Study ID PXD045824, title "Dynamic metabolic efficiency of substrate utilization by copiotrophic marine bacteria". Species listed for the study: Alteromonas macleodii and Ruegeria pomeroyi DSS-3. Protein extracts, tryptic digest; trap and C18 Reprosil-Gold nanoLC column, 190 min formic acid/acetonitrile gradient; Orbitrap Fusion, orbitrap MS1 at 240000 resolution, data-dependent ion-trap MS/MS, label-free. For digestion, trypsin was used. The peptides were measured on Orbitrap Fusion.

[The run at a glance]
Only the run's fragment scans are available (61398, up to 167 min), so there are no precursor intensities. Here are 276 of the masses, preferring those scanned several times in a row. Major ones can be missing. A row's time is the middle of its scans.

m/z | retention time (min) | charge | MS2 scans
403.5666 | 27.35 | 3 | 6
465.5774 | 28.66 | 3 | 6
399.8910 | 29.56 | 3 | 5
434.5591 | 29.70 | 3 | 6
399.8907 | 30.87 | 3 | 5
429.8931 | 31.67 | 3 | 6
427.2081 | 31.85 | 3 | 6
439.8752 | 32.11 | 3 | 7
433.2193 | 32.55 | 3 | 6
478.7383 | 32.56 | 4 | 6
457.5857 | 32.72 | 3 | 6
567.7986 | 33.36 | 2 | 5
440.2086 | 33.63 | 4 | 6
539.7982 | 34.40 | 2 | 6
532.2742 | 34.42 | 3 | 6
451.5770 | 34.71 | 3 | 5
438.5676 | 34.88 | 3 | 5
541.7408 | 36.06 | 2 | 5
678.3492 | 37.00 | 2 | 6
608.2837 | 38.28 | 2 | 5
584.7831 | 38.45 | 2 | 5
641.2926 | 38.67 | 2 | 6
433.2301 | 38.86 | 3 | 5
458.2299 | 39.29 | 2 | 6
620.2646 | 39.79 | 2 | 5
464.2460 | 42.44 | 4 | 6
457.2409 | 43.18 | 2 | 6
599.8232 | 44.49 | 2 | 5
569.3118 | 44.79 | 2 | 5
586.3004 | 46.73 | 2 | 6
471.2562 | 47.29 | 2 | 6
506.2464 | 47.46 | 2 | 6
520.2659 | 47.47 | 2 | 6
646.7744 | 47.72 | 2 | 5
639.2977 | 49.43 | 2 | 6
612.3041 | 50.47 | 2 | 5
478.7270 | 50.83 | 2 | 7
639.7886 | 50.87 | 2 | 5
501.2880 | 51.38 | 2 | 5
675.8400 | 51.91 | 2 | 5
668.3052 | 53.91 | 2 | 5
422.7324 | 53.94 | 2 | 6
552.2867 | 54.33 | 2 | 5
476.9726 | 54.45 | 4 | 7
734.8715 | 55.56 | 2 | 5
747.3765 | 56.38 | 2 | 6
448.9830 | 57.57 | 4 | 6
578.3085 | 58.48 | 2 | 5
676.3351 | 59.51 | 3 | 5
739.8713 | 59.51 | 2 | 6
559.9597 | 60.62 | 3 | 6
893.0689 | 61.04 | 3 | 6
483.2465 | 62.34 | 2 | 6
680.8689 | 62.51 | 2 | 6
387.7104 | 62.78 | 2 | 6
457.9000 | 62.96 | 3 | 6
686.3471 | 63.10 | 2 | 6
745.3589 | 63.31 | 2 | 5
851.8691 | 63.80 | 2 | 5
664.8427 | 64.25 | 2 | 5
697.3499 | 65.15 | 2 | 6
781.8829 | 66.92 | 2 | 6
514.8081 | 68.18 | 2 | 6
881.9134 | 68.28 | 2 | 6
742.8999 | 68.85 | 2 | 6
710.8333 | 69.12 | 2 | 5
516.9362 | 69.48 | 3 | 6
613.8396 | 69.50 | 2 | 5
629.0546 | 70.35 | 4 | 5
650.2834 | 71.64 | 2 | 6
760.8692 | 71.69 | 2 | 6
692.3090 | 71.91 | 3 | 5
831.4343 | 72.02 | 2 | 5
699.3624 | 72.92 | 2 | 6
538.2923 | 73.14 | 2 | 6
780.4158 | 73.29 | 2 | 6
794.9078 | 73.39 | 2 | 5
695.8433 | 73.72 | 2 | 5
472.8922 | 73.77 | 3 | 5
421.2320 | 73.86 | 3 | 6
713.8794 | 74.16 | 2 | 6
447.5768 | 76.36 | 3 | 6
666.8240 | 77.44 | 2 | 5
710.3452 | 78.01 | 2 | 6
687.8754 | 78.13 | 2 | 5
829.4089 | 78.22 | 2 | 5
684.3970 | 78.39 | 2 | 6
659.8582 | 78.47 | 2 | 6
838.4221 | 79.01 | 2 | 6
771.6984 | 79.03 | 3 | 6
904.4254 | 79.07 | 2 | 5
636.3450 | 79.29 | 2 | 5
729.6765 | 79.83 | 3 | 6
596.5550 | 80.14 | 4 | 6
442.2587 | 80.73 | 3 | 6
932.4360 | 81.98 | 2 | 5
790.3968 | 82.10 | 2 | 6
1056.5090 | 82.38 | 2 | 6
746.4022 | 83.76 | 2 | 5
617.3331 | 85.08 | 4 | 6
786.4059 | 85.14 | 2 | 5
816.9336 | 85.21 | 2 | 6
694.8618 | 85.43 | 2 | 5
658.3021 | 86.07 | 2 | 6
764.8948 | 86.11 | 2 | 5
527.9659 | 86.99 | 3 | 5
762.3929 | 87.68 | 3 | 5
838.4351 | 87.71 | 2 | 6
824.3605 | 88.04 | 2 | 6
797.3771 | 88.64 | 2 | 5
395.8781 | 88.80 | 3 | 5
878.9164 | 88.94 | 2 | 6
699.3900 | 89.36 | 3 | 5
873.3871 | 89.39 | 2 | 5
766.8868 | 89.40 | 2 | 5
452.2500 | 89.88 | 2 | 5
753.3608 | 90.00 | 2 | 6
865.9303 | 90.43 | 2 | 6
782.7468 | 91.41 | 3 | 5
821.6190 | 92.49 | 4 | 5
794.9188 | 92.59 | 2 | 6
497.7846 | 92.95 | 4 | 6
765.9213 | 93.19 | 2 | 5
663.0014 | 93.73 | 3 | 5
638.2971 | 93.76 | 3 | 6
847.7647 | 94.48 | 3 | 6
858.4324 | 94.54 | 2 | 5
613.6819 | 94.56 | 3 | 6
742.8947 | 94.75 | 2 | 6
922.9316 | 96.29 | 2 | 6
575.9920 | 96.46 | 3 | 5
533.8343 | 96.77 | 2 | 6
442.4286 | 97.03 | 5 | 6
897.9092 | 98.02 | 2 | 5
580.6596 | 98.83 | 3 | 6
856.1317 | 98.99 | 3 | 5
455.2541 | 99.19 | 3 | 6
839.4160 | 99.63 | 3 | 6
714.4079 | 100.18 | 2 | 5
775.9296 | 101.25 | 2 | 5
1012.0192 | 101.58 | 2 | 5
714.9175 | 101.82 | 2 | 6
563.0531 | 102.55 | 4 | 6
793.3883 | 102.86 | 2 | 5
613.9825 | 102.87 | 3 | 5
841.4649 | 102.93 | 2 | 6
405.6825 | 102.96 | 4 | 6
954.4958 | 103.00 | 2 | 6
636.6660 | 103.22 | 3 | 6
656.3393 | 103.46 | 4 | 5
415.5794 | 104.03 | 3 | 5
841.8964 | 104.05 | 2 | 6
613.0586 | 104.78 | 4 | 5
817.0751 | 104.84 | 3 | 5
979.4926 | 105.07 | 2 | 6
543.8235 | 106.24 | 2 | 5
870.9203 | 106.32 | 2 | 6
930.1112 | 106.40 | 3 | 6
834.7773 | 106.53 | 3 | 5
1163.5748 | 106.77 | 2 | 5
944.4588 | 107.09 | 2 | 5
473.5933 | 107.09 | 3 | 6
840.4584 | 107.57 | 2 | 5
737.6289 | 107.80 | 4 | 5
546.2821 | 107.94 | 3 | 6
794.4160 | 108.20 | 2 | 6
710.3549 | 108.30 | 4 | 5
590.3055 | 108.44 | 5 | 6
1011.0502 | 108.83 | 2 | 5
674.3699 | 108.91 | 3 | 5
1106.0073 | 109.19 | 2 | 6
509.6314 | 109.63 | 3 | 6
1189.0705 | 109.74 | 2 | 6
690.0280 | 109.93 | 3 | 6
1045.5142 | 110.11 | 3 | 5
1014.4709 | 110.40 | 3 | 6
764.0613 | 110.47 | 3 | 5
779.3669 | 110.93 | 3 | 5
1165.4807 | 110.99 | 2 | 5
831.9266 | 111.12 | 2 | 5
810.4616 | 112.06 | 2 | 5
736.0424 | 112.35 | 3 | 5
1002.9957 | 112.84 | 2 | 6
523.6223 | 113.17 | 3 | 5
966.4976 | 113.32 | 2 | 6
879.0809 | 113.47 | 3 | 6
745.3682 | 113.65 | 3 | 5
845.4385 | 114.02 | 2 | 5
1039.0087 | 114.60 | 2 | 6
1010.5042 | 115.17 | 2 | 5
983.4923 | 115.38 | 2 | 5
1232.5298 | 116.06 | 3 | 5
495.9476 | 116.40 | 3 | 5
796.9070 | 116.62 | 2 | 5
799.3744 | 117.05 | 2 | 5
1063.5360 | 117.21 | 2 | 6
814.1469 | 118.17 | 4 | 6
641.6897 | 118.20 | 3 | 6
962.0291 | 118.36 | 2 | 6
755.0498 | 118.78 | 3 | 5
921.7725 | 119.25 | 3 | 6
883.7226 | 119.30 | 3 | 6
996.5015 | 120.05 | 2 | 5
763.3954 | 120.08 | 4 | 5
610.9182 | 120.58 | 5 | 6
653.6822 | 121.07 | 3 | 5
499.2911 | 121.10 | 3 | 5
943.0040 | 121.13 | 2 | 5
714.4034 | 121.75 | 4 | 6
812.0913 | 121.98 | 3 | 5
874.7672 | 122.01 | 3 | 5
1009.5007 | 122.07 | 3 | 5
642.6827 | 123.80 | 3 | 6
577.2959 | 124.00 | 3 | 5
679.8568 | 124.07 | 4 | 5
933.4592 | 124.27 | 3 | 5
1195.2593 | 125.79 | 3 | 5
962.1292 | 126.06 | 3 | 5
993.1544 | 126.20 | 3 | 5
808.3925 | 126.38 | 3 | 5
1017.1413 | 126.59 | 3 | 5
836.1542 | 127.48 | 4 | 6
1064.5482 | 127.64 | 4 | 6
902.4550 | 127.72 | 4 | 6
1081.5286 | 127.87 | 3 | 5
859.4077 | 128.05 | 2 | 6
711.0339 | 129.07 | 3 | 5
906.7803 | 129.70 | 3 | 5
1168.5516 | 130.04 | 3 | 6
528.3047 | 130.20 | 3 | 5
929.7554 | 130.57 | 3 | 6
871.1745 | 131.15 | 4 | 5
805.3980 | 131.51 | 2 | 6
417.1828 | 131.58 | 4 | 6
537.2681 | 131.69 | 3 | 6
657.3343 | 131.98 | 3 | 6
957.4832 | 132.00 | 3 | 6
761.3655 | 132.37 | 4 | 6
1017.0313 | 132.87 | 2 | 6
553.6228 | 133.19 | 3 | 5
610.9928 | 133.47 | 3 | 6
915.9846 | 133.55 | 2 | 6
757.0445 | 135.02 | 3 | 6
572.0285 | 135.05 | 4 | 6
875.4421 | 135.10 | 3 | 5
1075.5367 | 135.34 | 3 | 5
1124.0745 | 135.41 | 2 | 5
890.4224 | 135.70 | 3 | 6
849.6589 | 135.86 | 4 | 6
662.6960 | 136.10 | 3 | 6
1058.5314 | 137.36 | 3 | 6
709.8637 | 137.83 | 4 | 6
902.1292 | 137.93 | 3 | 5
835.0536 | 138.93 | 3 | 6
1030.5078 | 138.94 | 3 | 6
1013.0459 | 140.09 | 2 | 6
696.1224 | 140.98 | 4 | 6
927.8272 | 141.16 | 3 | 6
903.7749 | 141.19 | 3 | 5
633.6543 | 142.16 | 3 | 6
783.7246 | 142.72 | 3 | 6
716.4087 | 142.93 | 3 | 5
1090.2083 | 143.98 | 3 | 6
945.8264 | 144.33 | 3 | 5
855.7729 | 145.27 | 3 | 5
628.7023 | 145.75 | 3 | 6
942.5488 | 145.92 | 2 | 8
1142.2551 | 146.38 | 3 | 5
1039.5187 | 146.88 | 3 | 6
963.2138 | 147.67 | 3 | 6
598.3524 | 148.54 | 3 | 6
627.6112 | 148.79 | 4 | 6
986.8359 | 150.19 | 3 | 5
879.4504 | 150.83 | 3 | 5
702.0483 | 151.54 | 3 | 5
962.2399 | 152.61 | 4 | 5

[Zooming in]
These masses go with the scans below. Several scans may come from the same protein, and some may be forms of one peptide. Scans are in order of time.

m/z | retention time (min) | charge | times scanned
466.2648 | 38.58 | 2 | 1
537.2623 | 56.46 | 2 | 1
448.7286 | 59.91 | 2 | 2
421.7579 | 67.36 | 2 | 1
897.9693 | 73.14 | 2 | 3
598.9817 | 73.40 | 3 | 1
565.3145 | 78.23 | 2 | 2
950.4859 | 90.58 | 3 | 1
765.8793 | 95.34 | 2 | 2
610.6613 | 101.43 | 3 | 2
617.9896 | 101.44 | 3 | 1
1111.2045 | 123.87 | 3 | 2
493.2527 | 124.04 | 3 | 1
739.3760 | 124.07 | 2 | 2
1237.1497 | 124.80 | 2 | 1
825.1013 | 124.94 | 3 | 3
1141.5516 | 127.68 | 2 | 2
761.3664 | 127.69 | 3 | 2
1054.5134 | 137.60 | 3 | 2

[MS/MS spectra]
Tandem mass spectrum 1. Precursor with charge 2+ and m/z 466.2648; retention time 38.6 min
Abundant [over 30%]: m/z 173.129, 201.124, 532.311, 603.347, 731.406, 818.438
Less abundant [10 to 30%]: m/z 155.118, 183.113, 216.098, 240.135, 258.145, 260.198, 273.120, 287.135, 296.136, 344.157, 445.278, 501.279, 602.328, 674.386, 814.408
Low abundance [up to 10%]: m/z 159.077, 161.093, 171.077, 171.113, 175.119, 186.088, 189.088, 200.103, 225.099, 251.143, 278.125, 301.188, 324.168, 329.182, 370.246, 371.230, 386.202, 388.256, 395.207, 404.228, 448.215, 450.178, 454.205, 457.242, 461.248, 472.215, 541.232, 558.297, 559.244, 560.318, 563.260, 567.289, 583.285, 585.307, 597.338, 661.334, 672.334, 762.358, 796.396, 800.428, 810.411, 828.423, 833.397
Fragment annotation:
* 731.406 = y8
* 818.438 = y9
* 173.129 = a2
* 603.347 = y6
* 532.311 = y5
* 201.124 = b2
* 240.135 = b3-H2O
* 445.278 = y4
* 674.386 = y7
* 216.098 = internal SGA
* 260.198 = y2
* 273.120 = internal SGQ
* 258.145 = b3
* 344.157 = internal ASGQ
* 287.135 = internal SGAA
* 183.113 = b2-H2O
* 800.428 = y9-H2O
* 301.188 = a4
* 186.088 = internal GQ
* 200.103 = internal GAA
* 386.202 = internal SGQL
* 371.230 = y3-NH3
* 159.077 = internal AS
* 388.256 = y3
* 370.246 = y3-H2O
* 672.334 = b8
* 329.182 = b4
Rank 1: LSGAASGQLK (confidence 0.99)
Protein: AsmA family protein (SPO0945, Q5LUV7)
Another precursor seems to contribute: STASHVPDTPQTR/3 at m/z 466.23, with y1 175.119, b2 189.088, y3 404.228, y4 501.279, b6 583.285, y5 602.328, y7 814.408

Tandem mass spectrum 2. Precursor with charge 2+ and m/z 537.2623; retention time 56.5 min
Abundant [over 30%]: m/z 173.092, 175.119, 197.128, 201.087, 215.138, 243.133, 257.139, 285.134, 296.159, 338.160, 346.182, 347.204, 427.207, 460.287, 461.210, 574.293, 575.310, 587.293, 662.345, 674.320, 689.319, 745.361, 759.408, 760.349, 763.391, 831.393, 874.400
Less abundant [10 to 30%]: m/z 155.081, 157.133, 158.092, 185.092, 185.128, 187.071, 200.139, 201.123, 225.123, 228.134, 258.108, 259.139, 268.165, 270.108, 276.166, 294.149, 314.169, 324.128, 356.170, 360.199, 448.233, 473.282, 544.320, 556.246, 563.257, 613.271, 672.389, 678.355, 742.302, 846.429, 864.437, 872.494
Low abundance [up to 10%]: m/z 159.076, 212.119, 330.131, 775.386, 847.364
Fragment annotation:
* 215.138 = a2
* 346.182 = y3
* 175.119 = y1
* 831.393 = y8
* 689.319 = y6
* 574.293 = y5
* 760.349 = y7
* 296.159 = b3-H2O
* 461.210 = y4
* 243.133 = b2
* 158.092 = y1-NH3
* 258.108 = internal AAD
* 314.169 = b3
* 225.123 = b2-H2O
Rank 1: ELAADLDGNR (confidence 0.99)
Protein: AsmA family protein (SPO0945, Q5LUV7)
Another precursor seems to contribute: HFAAEGETTSDLATR/3 at m/z 535.92, with y2 276.166, b2 285.134, y3 347.204, b3 356.170, b4 427.207, y4 460.287, b5 556.246, y5 575.310, b6 613.271, y6 662.345, y7 763.391, y8 864.437

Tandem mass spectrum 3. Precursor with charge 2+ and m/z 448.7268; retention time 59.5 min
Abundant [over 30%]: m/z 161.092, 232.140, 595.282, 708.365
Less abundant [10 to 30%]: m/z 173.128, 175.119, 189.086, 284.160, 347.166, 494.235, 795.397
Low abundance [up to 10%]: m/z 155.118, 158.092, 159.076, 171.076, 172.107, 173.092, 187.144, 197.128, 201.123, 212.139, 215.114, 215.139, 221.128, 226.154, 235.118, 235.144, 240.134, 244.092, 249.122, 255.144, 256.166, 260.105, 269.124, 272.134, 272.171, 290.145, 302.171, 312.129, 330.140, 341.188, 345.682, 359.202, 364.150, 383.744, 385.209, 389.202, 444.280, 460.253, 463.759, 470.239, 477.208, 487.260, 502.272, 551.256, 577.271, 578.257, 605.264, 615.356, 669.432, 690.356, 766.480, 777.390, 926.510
Fragment annotation:
* 595.282 = y5
* 232.140 = y2
* 708.365 = y6
* 161.092 = a2
* 494.235 = y4
* 189.086 = b2
* 173.128 = internal SI-CO
* 284.160 = b3-H2O
* 175.119 = y1
* 795.397 = y7
* 347.166 = y3
* 171.076 = b2-H2O
* 215.139 = internal IT
* 158.092 = y1-NH3
* 330.140 = y3-NH3
* 221.128 = internal TF-CO
* 187.144 = internal IT-CO
* 215.114 = y2-NH3
* 578.257 = y5-NH3
* 201.123 = internal SI
* 777.390 = y7-H2O
* 249.122 = internal TF
* 302.171 = b3
* 364.150 = internal TFD
* 690.356 = y6-H2O
* 577.271 = y5-H2O
* 477.208 = y4-NH3
* 197.128 = internal IT-H2O
* 345.682 = y6-H2O^2
* 385.209 = b4-H2O
Rank 1: TSITFDGR (confidence 0.99)
Protein: AsmA family protein (SPO0945, Q5LUV7)
Another precursor seems to contribute: GTYVC[Carbamidomethyl]PPKPSLK/3 at m/z 449.58, with b2 159.076, y4 444.280, y6 669.432, y7 766.480, y8 926.510

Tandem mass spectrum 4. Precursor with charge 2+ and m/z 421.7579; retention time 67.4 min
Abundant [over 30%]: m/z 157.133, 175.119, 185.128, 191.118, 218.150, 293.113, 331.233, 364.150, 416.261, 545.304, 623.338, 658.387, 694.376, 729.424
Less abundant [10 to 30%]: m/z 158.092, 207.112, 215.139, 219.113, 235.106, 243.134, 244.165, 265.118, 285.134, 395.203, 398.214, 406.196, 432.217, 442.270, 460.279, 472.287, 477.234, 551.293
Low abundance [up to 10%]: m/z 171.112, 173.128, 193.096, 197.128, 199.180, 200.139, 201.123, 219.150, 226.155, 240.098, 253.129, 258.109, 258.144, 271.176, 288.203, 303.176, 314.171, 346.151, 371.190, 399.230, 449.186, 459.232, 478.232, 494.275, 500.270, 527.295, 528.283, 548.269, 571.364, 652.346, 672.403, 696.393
Fragment annotation:
* 658.387 = y5
* 545.304 = y4
* 729.424 = y6
* 157.133 = a2
* 185.128 = b2
* 175.119 = y1
* 416.261 = y3
* 158.092 = y1-NH3
* 271.176 = y2-NH3
* 288.203 = y2
* 314.171 = internal AIE
* 371.190 = internal IEQ
* 527.295 = y4-H2O
* 399.230 = y3-NH3
Rank 1: LAIEQIR (confidence 0.99)
Protein: AsmA family protein (SPO0945, Q5LUV7)
Another precursor seems to contribute: FAYELAK/2 at m/z 421.23, with y2 218.150, b2 219.113, y3 331.233, y4 460.279, y5 623.338, y6 694.376

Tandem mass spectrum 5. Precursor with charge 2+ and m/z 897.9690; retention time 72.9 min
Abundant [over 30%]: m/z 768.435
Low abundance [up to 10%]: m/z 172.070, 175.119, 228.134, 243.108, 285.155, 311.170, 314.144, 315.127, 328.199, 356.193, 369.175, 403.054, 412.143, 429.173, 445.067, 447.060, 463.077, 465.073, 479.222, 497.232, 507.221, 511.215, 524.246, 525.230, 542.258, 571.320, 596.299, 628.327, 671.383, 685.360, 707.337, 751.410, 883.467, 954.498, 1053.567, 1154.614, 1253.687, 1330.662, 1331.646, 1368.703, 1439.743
Fragment annotation:
* 768.435 = y7
* 1154.614 = y11
* 954.498 = y9
* 175.119 = y1
* 285.155 = b3
* 228.134 = b2
* 751.410 = y7-NH3
* 1053.567 = y10
* 243.108 = internal NGA
* 314.144 = internal NGAA
* 883.467 = y8
* 1331.646 = b14-H2O
* 671.383 = y6
* 315.127 = internal GAAD
* 525.230 = b6-NH3
* 1253.687 = y12
* 1439.743 = y14
* 1368.703 = y13
* 328.199 = a4
* 524.246 = b6-H2O
* 542.258 = b6
* 356.193 = b4
* 172.070 = internal NG
Rank 1: LNGAADVTVADPPQVTAR (confidence 0.99)
Protein: AsmA family protein (SPO0945, Q5LUV7)

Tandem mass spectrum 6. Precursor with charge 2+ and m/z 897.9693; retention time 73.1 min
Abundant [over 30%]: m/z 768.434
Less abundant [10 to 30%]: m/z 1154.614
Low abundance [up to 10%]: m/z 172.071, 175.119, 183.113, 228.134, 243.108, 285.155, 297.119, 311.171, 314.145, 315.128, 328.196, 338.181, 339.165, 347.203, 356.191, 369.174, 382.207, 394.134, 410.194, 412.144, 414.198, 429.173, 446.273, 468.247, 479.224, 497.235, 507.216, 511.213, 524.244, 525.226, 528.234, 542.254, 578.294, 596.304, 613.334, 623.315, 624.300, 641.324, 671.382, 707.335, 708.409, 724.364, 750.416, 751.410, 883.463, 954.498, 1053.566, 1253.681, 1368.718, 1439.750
The same precursor as scan 5 and at about the same time. Shared peaks include that scan's y7, y8, y9, y10, y11, y12, y13 and y14.
Fragment annotation:
* 768.434 = y7
* 1154.614 = y11
* 954.498 = y9
* 285.155 = b3
* 1053.566 = y10
* 883.463 = y8
* 751.410 = y7-NH3
* 243.108 = internal NGA
* 228.134 = b2
* 1253.681 = y12
* 314.145 = internal NGAA
* 1439.750 = y14
* 1368.718 = y13
* 175.119 = y1
* 542.254 = b6
* 525.226 = b6-NH3
* 347.203 = y3
* 315.128 = internal GAAD
* 524.244 = b6-H2O
* 339.165 = b4-NH3
* 724.364 = b8-H2O
* 624.300 = b7-NH3
* 356.191 = b4
* 671.382 = y6
* 641.324 = b7
* 172.071 = internal NG
* 446.273 = y4
* 338.181 = b4-H2O
* 613.334 = a7
* 328.196 = a4
* 623.315 = b7-H2O
Rank 1: LNGAADVTVADPPQVTAR (confidence 0.99)
Protein: AsmA family protein (SPO0945, Q5LUV7)

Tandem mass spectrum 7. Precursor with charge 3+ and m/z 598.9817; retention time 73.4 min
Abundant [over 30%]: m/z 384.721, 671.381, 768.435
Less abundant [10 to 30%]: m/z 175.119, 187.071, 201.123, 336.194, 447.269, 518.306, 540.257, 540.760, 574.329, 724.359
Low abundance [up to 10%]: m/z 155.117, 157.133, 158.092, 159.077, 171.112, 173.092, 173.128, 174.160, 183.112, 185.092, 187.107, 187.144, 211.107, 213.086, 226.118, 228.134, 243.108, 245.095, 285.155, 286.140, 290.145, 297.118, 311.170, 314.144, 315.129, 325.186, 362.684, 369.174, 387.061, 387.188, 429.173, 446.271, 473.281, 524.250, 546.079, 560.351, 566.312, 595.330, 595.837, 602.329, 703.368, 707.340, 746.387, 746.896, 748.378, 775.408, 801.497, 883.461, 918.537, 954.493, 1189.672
Same neutral mass as scan 5, in a different charge state. Shared peaks include that scan's b2, b3, y1, y6, y7, y8 and y9.
Fragment annotation:
* 768.435 = y7
* 384.721 = y7^2
* 671.381 = y6
* 175.119 = y1
* 336.194 = y6^2
* 724.359 = b8-H2O
* 201.123 = internal VT
* 574.329 = y5
* 187.071 = internal AD
* 183.112 = internal VT-H2O
* 159.077 = internal AD-CO
* 173.128 = internal VT-CO
* 446.271 = y4
* 883.461 = y8
* 226.118 = internal PQ
* 286.140 = internal ADV
* 185.092 = internal DP-CO
* 228.134 = b2
* 243.108 = internal NGA
* 285.155 = b3
* 325.186 = internal PQV
* 211.107 = b2-NH3
* 746.896 = y15-H2O^2
* 387.188 = internal ADVT
* 171.112 = internal VA
* 213.086 = internal DP
* 314.144 = internal NGAA
* 954.493 = y9
* 158.092 = y1-NH3
* 315.129 = internal GAAD
* 524.250 = b6-H2O
* 173.092 = internal TA
Rank 1: LNGAADVTVADPPQVTAR (confidence 0.99)
Protein: AsmA family protein (SPO0945, Q5LUV7)

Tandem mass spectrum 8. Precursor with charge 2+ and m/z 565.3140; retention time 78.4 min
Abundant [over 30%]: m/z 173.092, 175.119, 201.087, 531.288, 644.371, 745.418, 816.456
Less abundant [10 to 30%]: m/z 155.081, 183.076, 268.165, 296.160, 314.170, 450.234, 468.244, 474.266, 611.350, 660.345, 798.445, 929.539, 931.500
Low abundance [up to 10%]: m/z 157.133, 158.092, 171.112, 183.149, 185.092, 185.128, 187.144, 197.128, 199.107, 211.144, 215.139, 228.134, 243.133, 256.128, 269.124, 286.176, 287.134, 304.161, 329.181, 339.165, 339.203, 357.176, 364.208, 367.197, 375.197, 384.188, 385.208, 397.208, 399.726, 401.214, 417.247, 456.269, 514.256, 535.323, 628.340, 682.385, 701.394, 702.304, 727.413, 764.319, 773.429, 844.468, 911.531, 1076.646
Fragment annotation:
* 531.288 = y5
* 745.418 = y7
* 816.456 = y8
* 201.087 = b2
* 644.371 = y6
* 173.092 = a2
* 175.119 = y1
* 296.160 = b3-H2O
* 929.539 = y9
* 474.266 = y4
* 314.170 = b3
* 183.076 = b2-H2O
* 798.445 = y8-H2O
* 468.244 = b5-H2O
* 185.128 = internal AL
* 157.133 = internal AL-CO
* 399.726 = y8-H2O^2
* 367.197 = b4-H2O
* 286.176 = a3
* 187.144 = internal TL-CO
* 304.161 = y2
* 287.134 = y2-NH3
* 171.112 = internal LG
* 514.256 = y5-NH3
* 357.176 = internal GGIE
* 215.139 = internal TL
* 456.269 = y9-H2O^2
* 385.208 = b4
* 228.134 = internal LGG
* 197.128 = internal TL-H2O
* 158.092 = y1-NH3
* 364.208 = y7-H2O^2
* 727.413 = y7-H2O
* 329.181 = internal TLGG
* 243.133 = internal IE
* 911.531 = y9-H2O
* 417.247 = y3
Rank 1: EALATLGGIER (confidence 0.99)
Protein: AsmA family protein (SPO0945, Q5LUV7)

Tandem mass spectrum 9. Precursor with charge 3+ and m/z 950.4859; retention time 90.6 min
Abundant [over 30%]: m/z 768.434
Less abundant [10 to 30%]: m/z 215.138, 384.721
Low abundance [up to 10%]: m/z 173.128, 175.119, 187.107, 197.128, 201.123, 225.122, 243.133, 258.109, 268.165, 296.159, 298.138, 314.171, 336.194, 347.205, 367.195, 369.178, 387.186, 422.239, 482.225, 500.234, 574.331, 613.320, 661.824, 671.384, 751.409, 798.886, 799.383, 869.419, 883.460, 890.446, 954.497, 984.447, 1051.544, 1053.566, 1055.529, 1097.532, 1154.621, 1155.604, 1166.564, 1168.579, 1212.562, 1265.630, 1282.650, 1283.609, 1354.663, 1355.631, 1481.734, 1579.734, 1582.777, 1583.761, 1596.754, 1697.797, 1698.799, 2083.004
Compared with scan 6, the neutral mass is about 1054.51 Da heavier. The peaks in common include that scan's y1, y3, y6, y7, y8, y9, y10 and y11. Shifted by that mass: that scan's b2 to 1282.650 (b12 here), b6 to 1596.754 (b16 here).
Fragment annotation:
* 768.434 = y7
* 384.721 = y7^2
* 215.138 = a2
* 954.497 = y9
* 883.460 = y8
* 1154.621 = y11
* 296.159 = b3-H2O
* 243.133 = b2
* 671.384 = y6
* 751.409 = y7-NH3
* 1596.754 = b16
* 1053.566 = y10
* 482.225 = b5-H2O
* 258.109 = internal AAD
* 314.171 = b3
* 201.123 = internal VT
* 1168.579 = b11
* 175.119 = y1
* 173.128 = internal VT-CO
* 1282.650 = b12
* 225.122 = b2-H2O
* 613.320 = b6
* 336.194 = y6^2
* 1579.734 = b16-NH3
* 347.205 = y3
* 387.186 = internal ADVT
* 500.234 = b5
* 367.195 = b4-H2O
* 661.824 = b13-NH3^2
* 798.886 = b16^2
* 574.331 = y5
* 422.239 = internal PPQV
* 1481.734 = b15
Rank 1: ELAADLDGNRLNGAADVTVADPPQVTAR (confidence 0.99)
Protein: AsmA family protein (SPO0945, Q5LUV7)

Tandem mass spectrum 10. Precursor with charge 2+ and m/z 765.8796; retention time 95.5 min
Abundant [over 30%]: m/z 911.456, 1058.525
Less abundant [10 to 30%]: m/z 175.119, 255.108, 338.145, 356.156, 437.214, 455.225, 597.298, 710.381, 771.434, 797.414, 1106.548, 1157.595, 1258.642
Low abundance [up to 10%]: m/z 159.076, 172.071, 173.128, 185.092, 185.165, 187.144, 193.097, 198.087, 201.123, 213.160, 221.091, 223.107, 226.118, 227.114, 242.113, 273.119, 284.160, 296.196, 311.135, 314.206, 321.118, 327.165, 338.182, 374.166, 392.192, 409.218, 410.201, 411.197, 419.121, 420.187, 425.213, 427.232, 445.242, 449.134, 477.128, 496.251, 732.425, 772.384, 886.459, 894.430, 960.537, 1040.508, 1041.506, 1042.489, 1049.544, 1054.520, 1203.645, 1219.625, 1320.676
Fragment annotation:
* 1058.525 = y9
* 911.456 = y8
* 1157.595 = y10
* 797.414 = y7
* 1106.548 = b12
* 597.298 = y5
* 356.156 = b5-H2O
* 1258.642 = y11
* 455.225 = b6-H2O
* 710.381 = y6
* 175.119 = y1
* 255.108 = b4-H2O
* 496.251 = y4
* 201.123 = internal TV
* 1041.506 = y9-NH3
* 425.213 = y3
* 273.119 = b4
* 173.128 = internal TV-CO
* 374.166 = b5
* 338.182 = y2
* 159.076 = internal GT
* 894.430 = y8-NH3
* 1040.508 = y9-H2O
* 172.071 = b3
Rank 1: GGGTTVFNSLTASYR (confidence 0.99)
Protein: AsmA family protein (SPO0945, Q5LUV7)

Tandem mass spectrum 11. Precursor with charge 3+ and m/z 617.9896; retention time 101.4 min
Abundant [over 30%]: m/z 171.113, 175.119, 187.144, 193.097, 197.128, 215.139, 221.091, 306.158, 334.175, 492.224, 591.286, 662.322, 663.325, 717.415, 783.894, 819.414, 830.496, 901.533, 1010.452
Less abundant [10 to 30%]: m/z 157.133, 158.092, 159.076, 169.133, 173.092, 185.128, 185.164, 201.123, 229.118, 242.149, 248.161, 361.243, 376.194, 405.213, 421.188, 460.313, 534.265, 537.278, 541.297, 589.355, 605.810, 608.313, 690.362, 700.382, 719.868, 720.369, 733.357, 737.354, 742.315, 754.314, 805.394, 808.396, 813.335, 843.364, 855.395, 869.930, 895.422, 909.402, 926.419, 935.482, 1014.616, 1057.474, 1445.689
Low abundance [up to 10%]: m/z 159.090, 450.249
Fragment annotation:
* 591.286 = y7
* 819.414 = y19^2
* 175.119 = y1
* 187.144 = a2
* 663.325 = y15^2
* 662.322 = y8
* 197.128 = b2-H2O
* 215.139 = b2
* 783.894 = y18^2
* 720.369 = y16^2 isotope
* 869.930 = y20^2
* 733.357 = y9
* 935.482 = b10
* 719.868 = y16^2
* 158.092 = y1-NH3
* 376.194 = y4
* 534.265 = y6
* 242.149 = internal GAL
Rank 1: LTAGALDLTGLAAAGGTGSGR and a sodium ion in place of a proton (+21.982 Da), position not fixed by the fragments (confidence 0.90)
Protein: AsmA family protein (SPO0945, Q5LUV7)

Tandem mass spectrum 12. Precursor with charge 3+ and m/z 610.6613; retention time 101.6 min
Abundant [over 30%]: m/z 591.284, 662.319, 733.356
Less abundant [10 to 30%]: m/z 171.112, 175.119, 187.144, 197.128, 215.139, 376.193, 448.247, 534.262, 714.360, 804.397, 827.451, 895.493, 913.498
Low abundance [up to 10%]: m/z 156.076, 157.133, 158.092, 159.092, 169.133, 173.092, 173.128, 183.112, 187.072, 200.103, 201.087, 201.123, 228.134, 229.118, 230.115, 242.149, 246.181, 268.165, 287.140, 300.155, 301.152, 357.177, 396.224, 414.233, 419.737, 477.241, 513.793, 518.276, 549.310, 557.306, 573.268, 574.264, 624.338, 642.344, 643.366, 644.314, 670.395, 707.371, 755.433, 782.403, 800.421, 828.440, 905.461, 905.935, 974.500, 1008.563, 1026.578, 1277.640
Against scan 11, the neutral mass is about 21.98 Da lighter. The peaks in common include scan 11's b2, y1, y4, y6, y7, y8 and y9. Shifted by that mass: that scan's b10 to 913.498.
Fragment annotation:
* 591.284 = y7
* 662.319 = y8
* 733.356 = y9
* 534.262 = y6
* 187.144 = a2
* 215.139 = b2
* 804.397 = y10
* 913.498 = b10
* 376.193 = y4
* 175.119 = y1
* 895.493 = b10-H2O
* 197.128 = b2-H2O
* 171.112 = internal GL
* 477.241 = y5
* 201.123 = internal LD-CO
* 624.338 = b7-H2O
* 573.268 = y7-H2O
* 287.140 = y7-H2O^2
* 268.165 = b3-H2O
* 642.344 = b7
* 300.155 = internal ALD
* 158.092 = y1-NH3
* 1008.563 = b11-H2O
* 200.103 = internal AGA
* 1026.578 = b11
* 396.224 = b5-H2O
* 414.233 = b5
* 974.500 = y12
* 173.092 = internal TA
* 242.149 = internal GAL
* 644.314 = y8-H2O
* 229.118 = internal LD
* 755.433 = b8
* 301.152 = internal TAGA
* 357.177 = internal GALD
* 230.115 = internal TAG
Rank 1: LTAGALDLTGLAAAGGTGSGR (confidence 0.99)
Protein: AsmA family protein (SPO0945, Q5LUV7)

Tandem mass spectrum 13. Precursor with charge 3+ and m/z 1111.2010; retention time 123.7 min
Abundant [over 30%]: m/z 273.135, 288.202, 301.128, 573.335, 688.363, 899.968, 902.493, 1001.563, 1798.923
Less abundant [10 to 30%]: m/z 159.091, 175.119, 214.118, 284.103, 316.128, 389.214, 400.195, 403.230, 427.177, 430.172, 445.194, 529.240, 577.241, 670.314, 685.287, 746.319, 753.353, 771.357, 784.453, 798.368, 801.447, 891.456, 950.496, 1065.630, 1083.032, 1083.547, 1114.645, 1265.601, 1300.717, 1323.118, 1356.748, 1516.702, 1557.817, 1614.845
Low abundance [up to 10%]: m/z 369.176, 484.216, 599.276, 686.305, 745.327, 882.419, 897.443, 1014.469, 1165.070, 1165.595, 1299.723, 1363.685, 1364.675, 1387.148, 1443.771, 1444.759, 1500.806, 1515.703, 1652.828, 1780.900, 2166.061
Fragment annotation:
* 902.493 = y8
* 288.202 = y2
* 573.335 = y5
* 1001.563 = y9
* 899.968 = y19^2
* 1798.923 = y19
* 688.363 = y6
* 301.128 = internal NW
* 273.135 = internal NW-CO
* 159.091 = immonium W
* 1114.645 = y10
* 801.447 = y7
* 214.118 = b2
* 175.119 = y1
* 1356.748 = y13
* 403.230 = y3
* 950.496 = y20^2
* 1614.845 = y17
* 529.240 = b4
* 430.172 = internal NWE
* 400.195 = b3
* 316.128 = internal WE
* 891.456 = y19-NH3^2
* 746.319 = b6-NH3
* 577.241 = internal NWEF
* 1300.717 = y12 isotope
* 1557.817 = y16
* 1299.723 = y12
* 745.327 = b6-H2O
* 1443.771 = y14
* 1500.806 = y15
Rank 1: VNWEFSPTGASGGAATPSGGGSGGQLVTLDGLDLR (confidence 0.90)
Protein: AsmA family protein (SPO0945, Q5LUV7)

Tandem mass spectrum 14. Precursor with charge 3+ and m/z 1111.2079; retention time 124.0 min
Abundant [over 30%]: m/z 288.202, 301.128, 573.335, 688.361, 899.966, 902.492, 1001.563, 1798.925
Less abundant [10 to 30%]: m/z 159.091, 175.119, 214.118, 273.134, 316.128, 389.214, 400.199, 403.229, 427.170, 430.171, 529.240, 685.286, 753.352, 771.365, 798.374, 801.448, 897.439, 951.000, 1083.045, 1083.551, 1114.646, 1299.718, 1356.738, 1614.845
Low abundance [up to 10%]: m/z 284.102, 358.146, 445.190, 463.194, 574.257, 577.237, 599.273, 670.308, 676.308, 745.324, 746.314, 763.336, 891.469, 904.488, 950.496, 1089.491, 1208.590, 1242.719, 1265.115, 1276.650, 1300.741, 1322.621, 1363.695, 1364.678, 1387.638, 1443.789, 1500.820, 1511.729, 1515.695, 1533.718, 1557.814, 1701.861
Same precursor as scan 13 and at about the same time. The peaks in common include scan 13's y12, y13, y14, y16, y17, y19, y19^2 and y20^2.
Fragment annotation:
* 902.492 = y8
* 288.202 = y2
* 573.335 = y5
* 899.966 = y19^2
* 1001.563 = y9
* 1798.925 = y19
* 688.361 = y6
* 301.128 = internal NW
* 1114.646 = y10
* 273.134 = internal NW-CO
* 159.091 = immonium W
* 801.448 = y7
* 1356.738 = y13
* 175.119 = y1
* 214.118 = b2
* 403.229 = y3
* 400.199 = b3
* 316.128 = internal WE
* 529.240 = b4
* 951.000 = y20^2 isotope
* 430.171 = internal NWE
* 1614.845 = y17
* 1299.718 = y12
* 950.496 = y20^2
* 1443.789 = y14
* 1242.719 = y11
* 676.308 = b5
* 746.314 = b6-NH3
* 577.237 = internal NWEF
* 1557.814 = y16
* 445.190 = internal WEF-H2O
* 463.194 = internal WEF
* 1089.491 = b10
* 745.324 = b6-H2O
* 1701.861 = y18
* 763.336 = b6
* 1515.695 = b16-H2O
Rank 1: VNWEFSPTGASGGAATPSGGGSGGQLVTLDGLDLR (confidence 0.99)
Protein: AsmA family protein (SPO0945, Q5LUV7)

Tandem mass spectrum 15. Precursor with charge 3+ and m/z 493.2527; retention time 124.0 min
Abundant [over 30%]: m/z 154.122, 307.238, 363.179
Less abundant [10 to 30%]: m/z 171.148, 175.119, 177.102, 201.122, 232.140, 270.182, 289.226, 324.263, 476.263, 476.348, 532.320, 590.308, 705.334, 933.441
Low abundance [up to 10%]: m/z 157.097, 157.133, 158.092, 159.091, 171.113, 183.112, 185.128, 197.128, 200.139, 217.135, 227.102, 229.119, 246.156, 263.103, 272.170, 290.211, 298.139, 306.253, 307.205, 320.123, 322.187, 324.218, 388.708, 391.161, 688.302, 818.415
Fragment annotation:
* 363.179 = y3
* 175.119 = y1
* 590.308 = y5
* 232.140 = y2
* 705.334 = y6
* 476.263 = y4
* 933.441 = y8
* 270.182 = b3
* 158.092 = y1-NH3
* 688.302 = y6-NH3
* 818.415 = y7
* 320.123 = internal GFD
* 157.097 = b2
* 391.161 = internal AGFD
Rank 1: GVIAGFDLDNLMGR (confidence 0.99)
Protein: AsmA family protein (SPO0945, Q5LUV7)

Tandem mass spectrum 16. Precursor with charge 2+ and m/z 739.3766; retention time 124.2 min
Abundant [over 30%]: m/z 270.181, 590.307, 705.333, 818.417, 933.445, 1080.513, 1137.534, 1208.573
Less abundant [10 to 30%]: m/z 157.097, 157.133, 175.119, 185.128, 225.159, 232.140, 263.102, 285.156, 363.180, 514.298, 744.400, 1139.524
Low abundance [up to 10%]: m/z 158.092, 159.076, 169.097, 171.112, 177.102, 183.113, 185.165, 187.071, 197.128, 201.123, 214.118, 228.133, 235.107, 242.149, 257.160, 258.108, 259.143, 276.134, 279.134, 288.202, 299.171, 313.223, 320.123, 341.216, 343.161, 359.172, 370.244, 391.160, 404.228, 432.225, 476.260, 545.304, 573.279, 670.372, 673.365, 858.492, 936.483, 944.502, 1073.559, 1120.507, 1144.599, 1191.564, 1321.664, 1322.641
The same neutral mass as scan 15, in a different charge state and at about the same time. Recurring here: that scan's y1, y2, y3, y4, y5, y6, y7 and y8.
Fragment annotation:
* 1137.534 = y10
* 1208.573 = y11
* 270.181 = b3
* 590.307 = y5
* 933.445 = y8
* 818.417 = y7
* 705.333 = y6
* 1080.513 = y9
* 175.119 = y1
* 157.097 = b2
* 232.140 = y2
* 185.128 = internal IA
* 363.180 = y3
* 157.133 = internal IA-CO
* 263.102 = internal FD
* 391.160 = internal AGFD
* 242.149 = internal IAG
* 1321.664 = y12
* 235.107 = internal FD-CO
* 476.260 = y4
* 228.133 = internal NL
* 341.216 = b4
* 320.123 = internal GFD
* 313.223 = a4
* 573.279 = y5-NH3
* 276.134 = internal AGF
* 545.304 = b6
* 158.092 = y1-NH3
* 1120.507 = y10-NH3
* 343.161 = internal LDN
* 359.172 = internal NLM
Rank 1: GVIAGFDLDNLMGR (confidence 0.99)
Protein: AsmA family protein (SPO0945, Q5LUV7)

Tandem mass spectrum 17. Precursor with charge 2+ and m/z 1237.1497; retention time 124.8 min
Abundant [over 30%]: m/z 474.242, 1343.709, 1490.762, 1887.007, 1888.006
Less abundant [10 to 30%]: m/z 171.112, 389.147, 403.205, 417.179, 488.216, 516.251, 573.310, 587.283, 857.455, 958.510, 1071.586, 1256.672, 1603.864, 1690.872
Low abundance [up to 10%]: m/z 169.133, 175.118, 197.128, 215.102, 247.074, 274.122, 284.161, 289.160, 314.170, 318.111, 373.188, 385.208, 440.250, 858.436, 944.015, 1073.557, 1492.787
Fragment annotation:
* 1888.006 = y18 isotope
* 1887.007 = y18
* 1490.762 = y14
* 474.242 = y4
* 1343.709 = y13
* 1690.872 = y16
* 1256.672 = y12
* 587.283 = b6
* 958.510 = y9
* 573.310 = y5
* 857.455 = y8
* 1071.586 = y10
* 417.179 = internal VDMA
* 403.205 = y3
* 516.251 = b5
* 1603.864 = y15
* 171.112 = b2
* 385.208 = b4
* 284.161 = internal PVS
* 175.118 = y1
* 169.133 = internal PV-CO
* 318.111 = internal DMA
* 197.128 = internal PV
* 944.015 = y18^2
* 314.170 = internal VVD
* 215.102 = internal VD
* 289.160 = y2
* 247.074 = internal DM
Rank 1: AVVDMAPVSLFSGQLTGQVVANNR (confidence 0.99)
Protein: AsmA family protein (SPO0945, Q5LUV7)

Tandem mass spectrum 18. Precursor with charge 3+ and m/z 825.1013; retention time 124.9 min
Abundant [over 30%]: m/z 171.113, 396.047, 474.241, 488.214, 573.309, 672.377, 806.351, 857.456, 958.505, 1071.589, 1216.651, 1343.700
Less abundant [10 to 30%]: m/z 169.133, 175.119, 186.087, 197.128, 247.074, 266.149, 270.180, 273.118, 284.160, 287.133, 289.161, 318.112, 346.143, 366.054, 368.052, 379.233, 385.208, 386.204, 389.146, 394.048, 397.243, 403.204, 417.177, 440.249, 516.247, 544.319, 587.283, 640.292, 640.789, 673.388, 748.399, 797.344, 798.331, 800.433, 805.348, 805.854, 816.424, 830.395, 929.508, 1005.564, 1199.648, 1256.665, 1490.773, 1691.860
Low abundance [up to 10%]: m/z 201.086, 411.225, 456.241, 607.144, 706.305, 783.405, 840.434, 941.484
The same neutral mass as scan 17, in a different charge state and at about the same time. Recurring here: scan 17's y4, y5, y8, y9, y10, y12, y13 and y14.
Fragment annotation:
* 958.505 = y9
* 573.309 = y5
* 857.456 = y8
* 474.241 = y4
* 171.113 = b2
* 672.377 = y6
* 1343.700 = y13
* 1071.589 = y10
* 175.119 = y1
* 403.204 = y3
* 169.133 = internal PV-CO
* 417.177 = internal VDMA
* 385.208 = b4
* 587.283 = b6
* 284.160 = internal PVS
* 318.112 = internal DMA
* 197.128 = internal PV
* 1256.665 = y12
* 186.087 = internal GQ
* 1490.773 = y14
* 800.433 = y7
* 266.149 = internal PVS-H2O
* 516.247 = b5
* 273.118 = internal SGQ
* 1199.648 = y11
* 287.133 = internal TGQ
* 346.143 = internal VDM
* 397.243 = internal PVSL
* 270.180 = b3
* 289.161 = y2
* 386.204 = internal SGQL
* 247.074 = internal DM
* 840.434 = y8-NH3
* 941.484 = y9-NH3
* 783.405 = b8
Rank 1: AVVDMAPVSLFSGQLTGQVVANNR (confidence 0.99)
Protein: AsmA family protein (SPO0945, Q5LUV7)

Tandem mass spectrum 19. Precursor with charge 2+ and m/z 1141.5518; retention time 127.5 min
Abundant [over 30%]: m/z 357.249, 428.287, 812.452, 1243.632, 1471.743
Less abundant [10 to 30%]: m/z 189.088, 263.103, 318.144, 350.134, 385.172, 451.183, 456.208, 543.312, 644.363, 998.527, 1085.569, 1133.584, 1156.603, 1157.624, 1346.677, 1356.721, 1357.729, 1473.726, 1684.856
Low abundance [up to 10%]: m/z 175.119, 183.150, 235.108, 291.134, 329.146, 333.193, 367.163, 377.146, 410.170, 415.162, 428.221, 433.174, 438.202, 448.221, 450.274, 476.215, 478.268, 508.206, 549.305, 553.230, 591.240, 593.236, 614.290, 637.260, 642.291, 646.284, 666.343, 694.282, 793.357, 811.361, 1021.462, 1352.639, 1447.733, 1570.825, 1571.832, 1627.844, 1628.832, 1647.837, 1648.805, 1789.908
Fragment annotation:
* 812.452 = y8
* 357.249 = y3
* 1243.632 = y12
* 1471.743 = y14
* 428.287 = y4
* 1085.569 = y10
* 1156.603 = y11
* 451.183 = b4
* 998.527 = y9
* 1684.856 = y17
* 456.208 = internal PATDA
* 350.134 = internal SFD
* 1357.729 = y13 isotope
* 318.144 = b3-H2O
* 1356.721 = y13
* 385.172 = internal PATD
* 189.088 = b2
* 543.312 = y5
* 263.103 = internal FD
* 644.363 = y6
* 433.174 = b4-H2O
* 235.108 = internal SF
* 694.282 = b7-H2O
* 377.146 = internal DFGG
* 1570.825 = y15
* 329.146 = internal GGVD
* 1627.844 = y16
* 793.357 = b8-H2O
* 410.170 = internal FDF
* 811.361 = b8
* 1021.462 = b10-H2O
* 637.260 = b6-H2O
Rank 1: TSFDFGGVDLSASWPATDAPLK (confidence 0.99)
Protein: AsmA family protein (SPO0945, Q5LUV7)

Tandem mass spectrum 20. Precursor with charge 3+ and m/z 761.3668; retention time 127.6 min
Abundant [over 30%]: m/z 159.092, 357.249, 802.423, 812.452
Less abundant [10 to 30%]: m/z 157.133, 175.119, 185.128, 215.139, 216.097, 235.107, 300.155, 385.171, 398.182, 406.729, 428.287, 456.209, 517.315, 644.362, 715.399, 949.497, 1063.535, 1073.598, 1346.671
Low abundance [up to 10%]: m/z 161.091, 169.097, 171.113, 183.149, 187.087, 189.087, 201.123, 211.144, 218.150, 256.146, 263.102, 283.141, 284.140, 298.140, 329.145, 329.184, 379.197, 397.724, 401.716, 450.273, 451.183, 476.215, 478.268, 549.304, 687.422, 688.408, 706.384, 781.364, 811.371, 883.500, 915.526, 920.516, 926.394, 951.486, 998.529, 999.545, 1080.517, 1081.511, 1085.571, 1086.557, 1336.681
The same neutral mass as scan 19, in a different charge state and at about the same time. Shared peaks include that scan's b2, b4, y3, y4, y6, y8, y9 and y10.
Fragment annotation:
* 159.092 = immonium W
* 812.452 = y8
* 357.249 = y3
* 406.729 = y8^2
* 428.287 = y4
* 235.107 = internal SF
* 644.362 = y6
* 456.209 = internal PATDA
* 715.399 = y7
* 385.171 = internal PATD
* 284.140 = internal WP
* 189.087 = b2
* 1085.571 = y10
* 169.097 = internal PA
* 263.102 = internal FD
* 256.146 = internal WP-CO
* 926.394 = b9
* 998.529 = y9
* 161.091 = a2
* 201.123 = internal LS
* 183.149 = internal PL-CO
* 451.183 = b4
* 211.144 = internal PL
* 329.145 = internal GGVD
* 397.724 = y8-H2O^2
Rank 1: TSFDFGGVDLSASWPATDAPLK (confidence 0.99)
Protein: AsmA family protein (SPO0945, Q5LUV7)
Another precursor seems to contribute: LADFGTDLGIWIAK/2 at m/z 760.41, with b2 185.128, y2 218.150, b3 300.155, y4 517.315, y6 687.422, y8 915.526, y10 1073.598

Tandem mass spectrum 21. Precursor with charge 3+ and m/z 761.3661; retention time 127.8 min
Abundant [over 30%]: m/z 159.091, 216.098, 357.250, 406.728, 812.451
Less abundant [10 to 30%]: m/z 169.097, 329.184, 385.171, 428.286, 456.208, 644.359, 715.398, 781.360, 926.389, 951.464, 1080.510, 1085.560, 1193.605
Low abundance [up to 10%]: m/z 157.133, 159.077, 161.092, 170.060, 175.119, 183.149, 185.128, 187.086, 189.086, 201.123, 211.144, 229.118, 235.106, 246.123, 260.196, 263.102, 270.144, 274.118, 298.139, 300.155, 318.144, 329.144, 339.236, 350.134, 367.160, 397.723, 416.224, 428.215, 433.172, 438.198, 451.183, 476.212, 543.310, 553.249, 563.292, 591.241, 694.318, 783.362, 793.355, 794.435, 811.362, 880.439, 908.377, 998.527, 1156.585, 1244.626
The same precursor as scan 20 and at about the same time. Recurring here: that scan's y3, y4, y6, y7, y8, y8^2, y9 and y10.
Fragment annotation:
* 812.451 = y8
* 159.091 = immonium W
* 357.250 = y3
* 406.728 = y8^2
* 428.286 = y4
* 644.359 = y6
* 456.208 = internal PATDA
* 715.398 = y7
* 385.171 = internal PATD
* 1085.560 = y10
* 926.389 = b9
* 169.097 = internal PA
* 998.527 = y9
* 189.086 = b2
* 161.092 = a2
* 451.183 = b4
* 183.149 = internal PL-CO
* 235.106 = internal SF
* 811.362 = b8
* 201.123 = internal LS
* 350.134 = internal SFD
* 263.102 = internal FD
* 329.144 = internal GGVD
* 274.118 = internal SW
* 270.144 = internal PAT
* 397.723 = y8-H2O^2
* 318.144 = b3-H2O
* 246.123 = internal SW-CO
* 260.196 = y2
* 543.310 = y5
* 794.435 = y8-H2O
* 793.355 = b8-H2O
* 211.144 = internal PL
* 229.118 = internal DL
* 159.077 = internal SA
* 433.172 = b4-H2O
* 339.236 = y3-H2O
* 908.377 = b9-H2O
* 783.362 = a8
Rank 1: TSFDFGGVDLSASWPATDAPLK (confidence 0.90)
Protein: AsmA family protein (SPO0945, Q5LUV7)

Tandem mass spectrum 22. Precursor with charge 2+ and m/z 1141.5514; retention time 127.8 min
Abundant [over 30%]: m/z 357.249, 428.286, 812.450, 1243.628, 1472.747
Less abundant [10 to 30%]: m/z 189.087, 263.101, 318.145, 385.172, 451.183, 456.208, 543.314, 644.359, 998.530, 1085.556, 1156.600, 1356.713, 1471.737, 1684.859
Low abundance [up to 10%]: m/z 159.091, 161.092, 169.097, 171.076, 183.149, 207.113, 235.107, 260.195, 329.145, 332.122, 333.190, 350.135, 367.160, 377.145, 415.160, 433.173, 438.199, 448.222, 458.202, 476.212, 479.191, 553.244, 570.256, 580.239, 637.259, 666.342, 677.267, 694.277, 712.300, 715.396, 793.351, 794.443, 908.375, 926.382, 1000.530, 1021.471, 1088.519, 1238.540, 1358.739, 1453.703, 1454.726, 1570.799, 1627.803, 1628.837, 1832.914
The same precursor as scan 19 and at about the same time. The peaks in common include scan 19's y9, y10, y11, y12, y13, y14, y15 and y17.
Fragment annotation:
* 812.450 = y8
* 357.249 = y3
* 1243.628 = y12
* 428.286 = y4
* 1472.747 = y14 isotope
* 1471.737 = y14
* 1085.556 = y10
* 998.530 = y9
* 1684.859 = y17
* 451.183 = b4
* 1156.600 = y11
* 1356.713 = y13
* 456.208 = internal PATDA
* 644.359 = y6
* 263.101 = internal FD
* 385.172 = internal PATD
* 543.314 = y5
* 318.145 = b3-H2O
* 189.087 = b2
* 235.107 = internal SF
* 350.135 = internal SFD
* 433.173 = b4-H2O
* 377.145 = internal DFGG
* 712.300 = b7
* 1570.799 = y15
* 580.239 = b5-H2O
* 161.092 = a2
* 793.351 = b8-H2O
* 694.277 = b7-H2O
* 329.145 = internal GGVD
* 207.113 = internal SF-CO
* 260.195 = y2
* 794.443 = y8-H2O
* 169.097 = internal PA
* 637.259 = b6-H2O
* 926.382 = b9
* 715.396 = y7
* 1454.726 = y14-NH3
* 332.122 = internal SFD-H2O
* 171.076 = b2-H2O
* 159.091 = immonium W
* 908.375 = b9-H2O
* 1021.471 = b10-H2O
Rank 1: TSFDFGGVDLSASWPATDAPLK (confidence 0.99)
Protein: AsmA family protein (SPO0945, Q5LUV7)

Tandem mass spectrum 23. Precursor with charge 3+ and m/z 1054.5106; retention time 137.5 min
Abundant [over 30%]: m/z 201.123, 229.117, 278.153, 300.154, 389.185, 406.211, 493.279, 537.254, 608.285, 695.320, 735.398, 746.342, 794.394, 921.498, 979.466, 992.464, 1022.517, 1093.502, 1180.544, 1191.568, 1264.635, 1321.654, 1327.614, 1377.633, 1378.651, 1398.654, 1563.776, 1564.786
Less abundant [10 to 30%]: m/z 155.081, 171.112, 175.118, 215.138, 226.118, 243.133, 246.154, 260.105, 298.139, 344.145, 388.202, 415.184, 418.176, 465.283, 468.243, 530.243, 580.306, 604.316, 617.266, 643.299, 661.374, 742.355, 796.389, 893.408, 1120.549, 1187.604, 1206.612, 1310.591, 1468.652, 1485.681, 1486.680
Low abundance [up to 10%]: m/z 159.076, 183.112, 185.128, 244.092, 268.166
Fragment annotation:
* 1180.544 = y11
* 695.320 = y6
* 1327.614 = y12
* 794.394 = y7
* 493.279 = internal PGAGPI
* 537.254 = y4
* 1264.635 = b13
* 300.154 = internal DLA
* 406.211 = y3
* 608.285 = y5
* 278.153 = y2
* 979.466 = y9
* 735.398 = b8
* 389.185 = y3-NH3
* 1398.654 = y13
* 1564.786 = b16 isotope
* 1093.502 = y10
* 921.498 = b10
* 229.117 = internal DL
* 201.123 = internal IS
* 1563.776 = b16
* 260.105 = internal MQ
* 243.133 = b2
* 1486.680 = y14 isotope
* 226.118 = internal PGA
* 468.243 = b5
* 1310.591 = y12-NH3
* 1485.681 = y14
* 1468.652 = y14-NH3
* 388.202 = y3-H2O
* 215.138 = a2
* 604.316 = b7-H2O
* 155.081 = internal PG
* 344.145 = internal DLD
* 415.184 = internal DLAD
* 418.176 = internal SAMQ
* 185.128 = internal LA
* 268.166 = internal GPI
* 159.076 = internal SA
* 183.112 = internal IS-H2O
Rank 1: LEPGAGPISVDLDLADLSAFSNGQVSAMQMK (confidence 0.90)
Protein: AsmA family protein (SPO0945, Q5LUV7)

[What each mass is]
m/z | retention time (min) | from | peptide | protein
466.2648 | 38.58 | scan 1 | LSGAASGQLK | AsmA family protein (Q5LUV7)
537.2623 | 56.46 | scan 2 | ELAADLDGNR | AsmA family protein (Q5LUV7)
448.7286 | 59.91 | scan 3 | TSITFDGR | AsmA family protein (Q5LUV7)
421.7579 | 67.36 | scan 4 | LAIEQIR | AsmA family protein (Q5LUV7)
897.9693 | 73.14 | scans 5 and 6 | LNGAADVTVADPPQVTAR | AsmA family protein (Q5LUV7)
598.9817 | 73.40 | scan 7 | LNGAADVTVADPPQVTAR | AsmA family protein (Q5LUV7)
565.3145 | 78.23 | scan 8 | EALATLGGIER | AsmA family protein (Q5LUV7)
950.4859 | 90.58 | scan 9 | ELAADLDGNRLNGAADVTVADPPQVTAR | AsmA family protein (Q5LUV7)
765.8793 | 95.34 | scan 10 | GGGTTVFNSLTASYR | AsmA family protein (Q5LUV7)
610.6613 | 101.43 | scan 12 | LTAGALDLTGLAAAGGTGSGR | AsmA family protein (Q5LUV7)
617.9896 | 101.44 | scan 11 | LTAGALDLTGLAAAGGTGSGR and a sodium ion in place of a proton (+21.982 Da), position not fixed by the fragments | AsmA family protein (Q5LUV7)
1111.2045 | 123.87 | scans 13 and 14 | VNWEFSPTGASGGAATPSGGGSGGQLVTLDGLDLR | AsmA family protein (Q5LUV7)
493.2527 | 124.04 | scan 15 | GVIAGFDLDNLMGR | AsmA family protein (Q5LUV7)
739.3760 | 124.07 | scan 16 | GVIAGFDLDNLMGR | AsmA family protein (Q5LUV7)
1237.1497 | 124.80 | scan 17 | AVVDMAPVSLFSGQLTGQVVANNR | AsmA family protein (Q5LUV7)
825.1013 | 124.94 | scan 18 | AVVDMAPVSLFSGQLTGQVVANNR | AsmA family protein (Q5LUV7)
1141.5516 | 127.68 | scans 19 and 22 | TSFDFGGVDLSASWPATDAPLK | AsmA family protein (Q5LUV7)
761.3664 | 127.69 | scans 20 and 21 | TSFDFGGVDLSASWPATDAPLK | AsmA family protein (Q5LUV7)
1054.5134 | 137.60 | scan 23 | LEPGAGPISVDLDLADLSAFSNGQVSAMQMK | AsmA family protein (Q5LUV7)

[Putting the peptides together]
- Scans 1, 2, 3, 4, 5, 6, 7, 8, 9, 10, 11, 12, 13, 14, 15, 16, 17, 18, 19, 20, 21, 22 and 23: 14 peptides of AsmA family protein (SPO0945, Q5LUV7). These scans cover residues 33-39, 121-155, 167-188, 193-223, 229-236, 294-342, 394-417, 435-455, 481-494 and 498-512 of its 645 residues.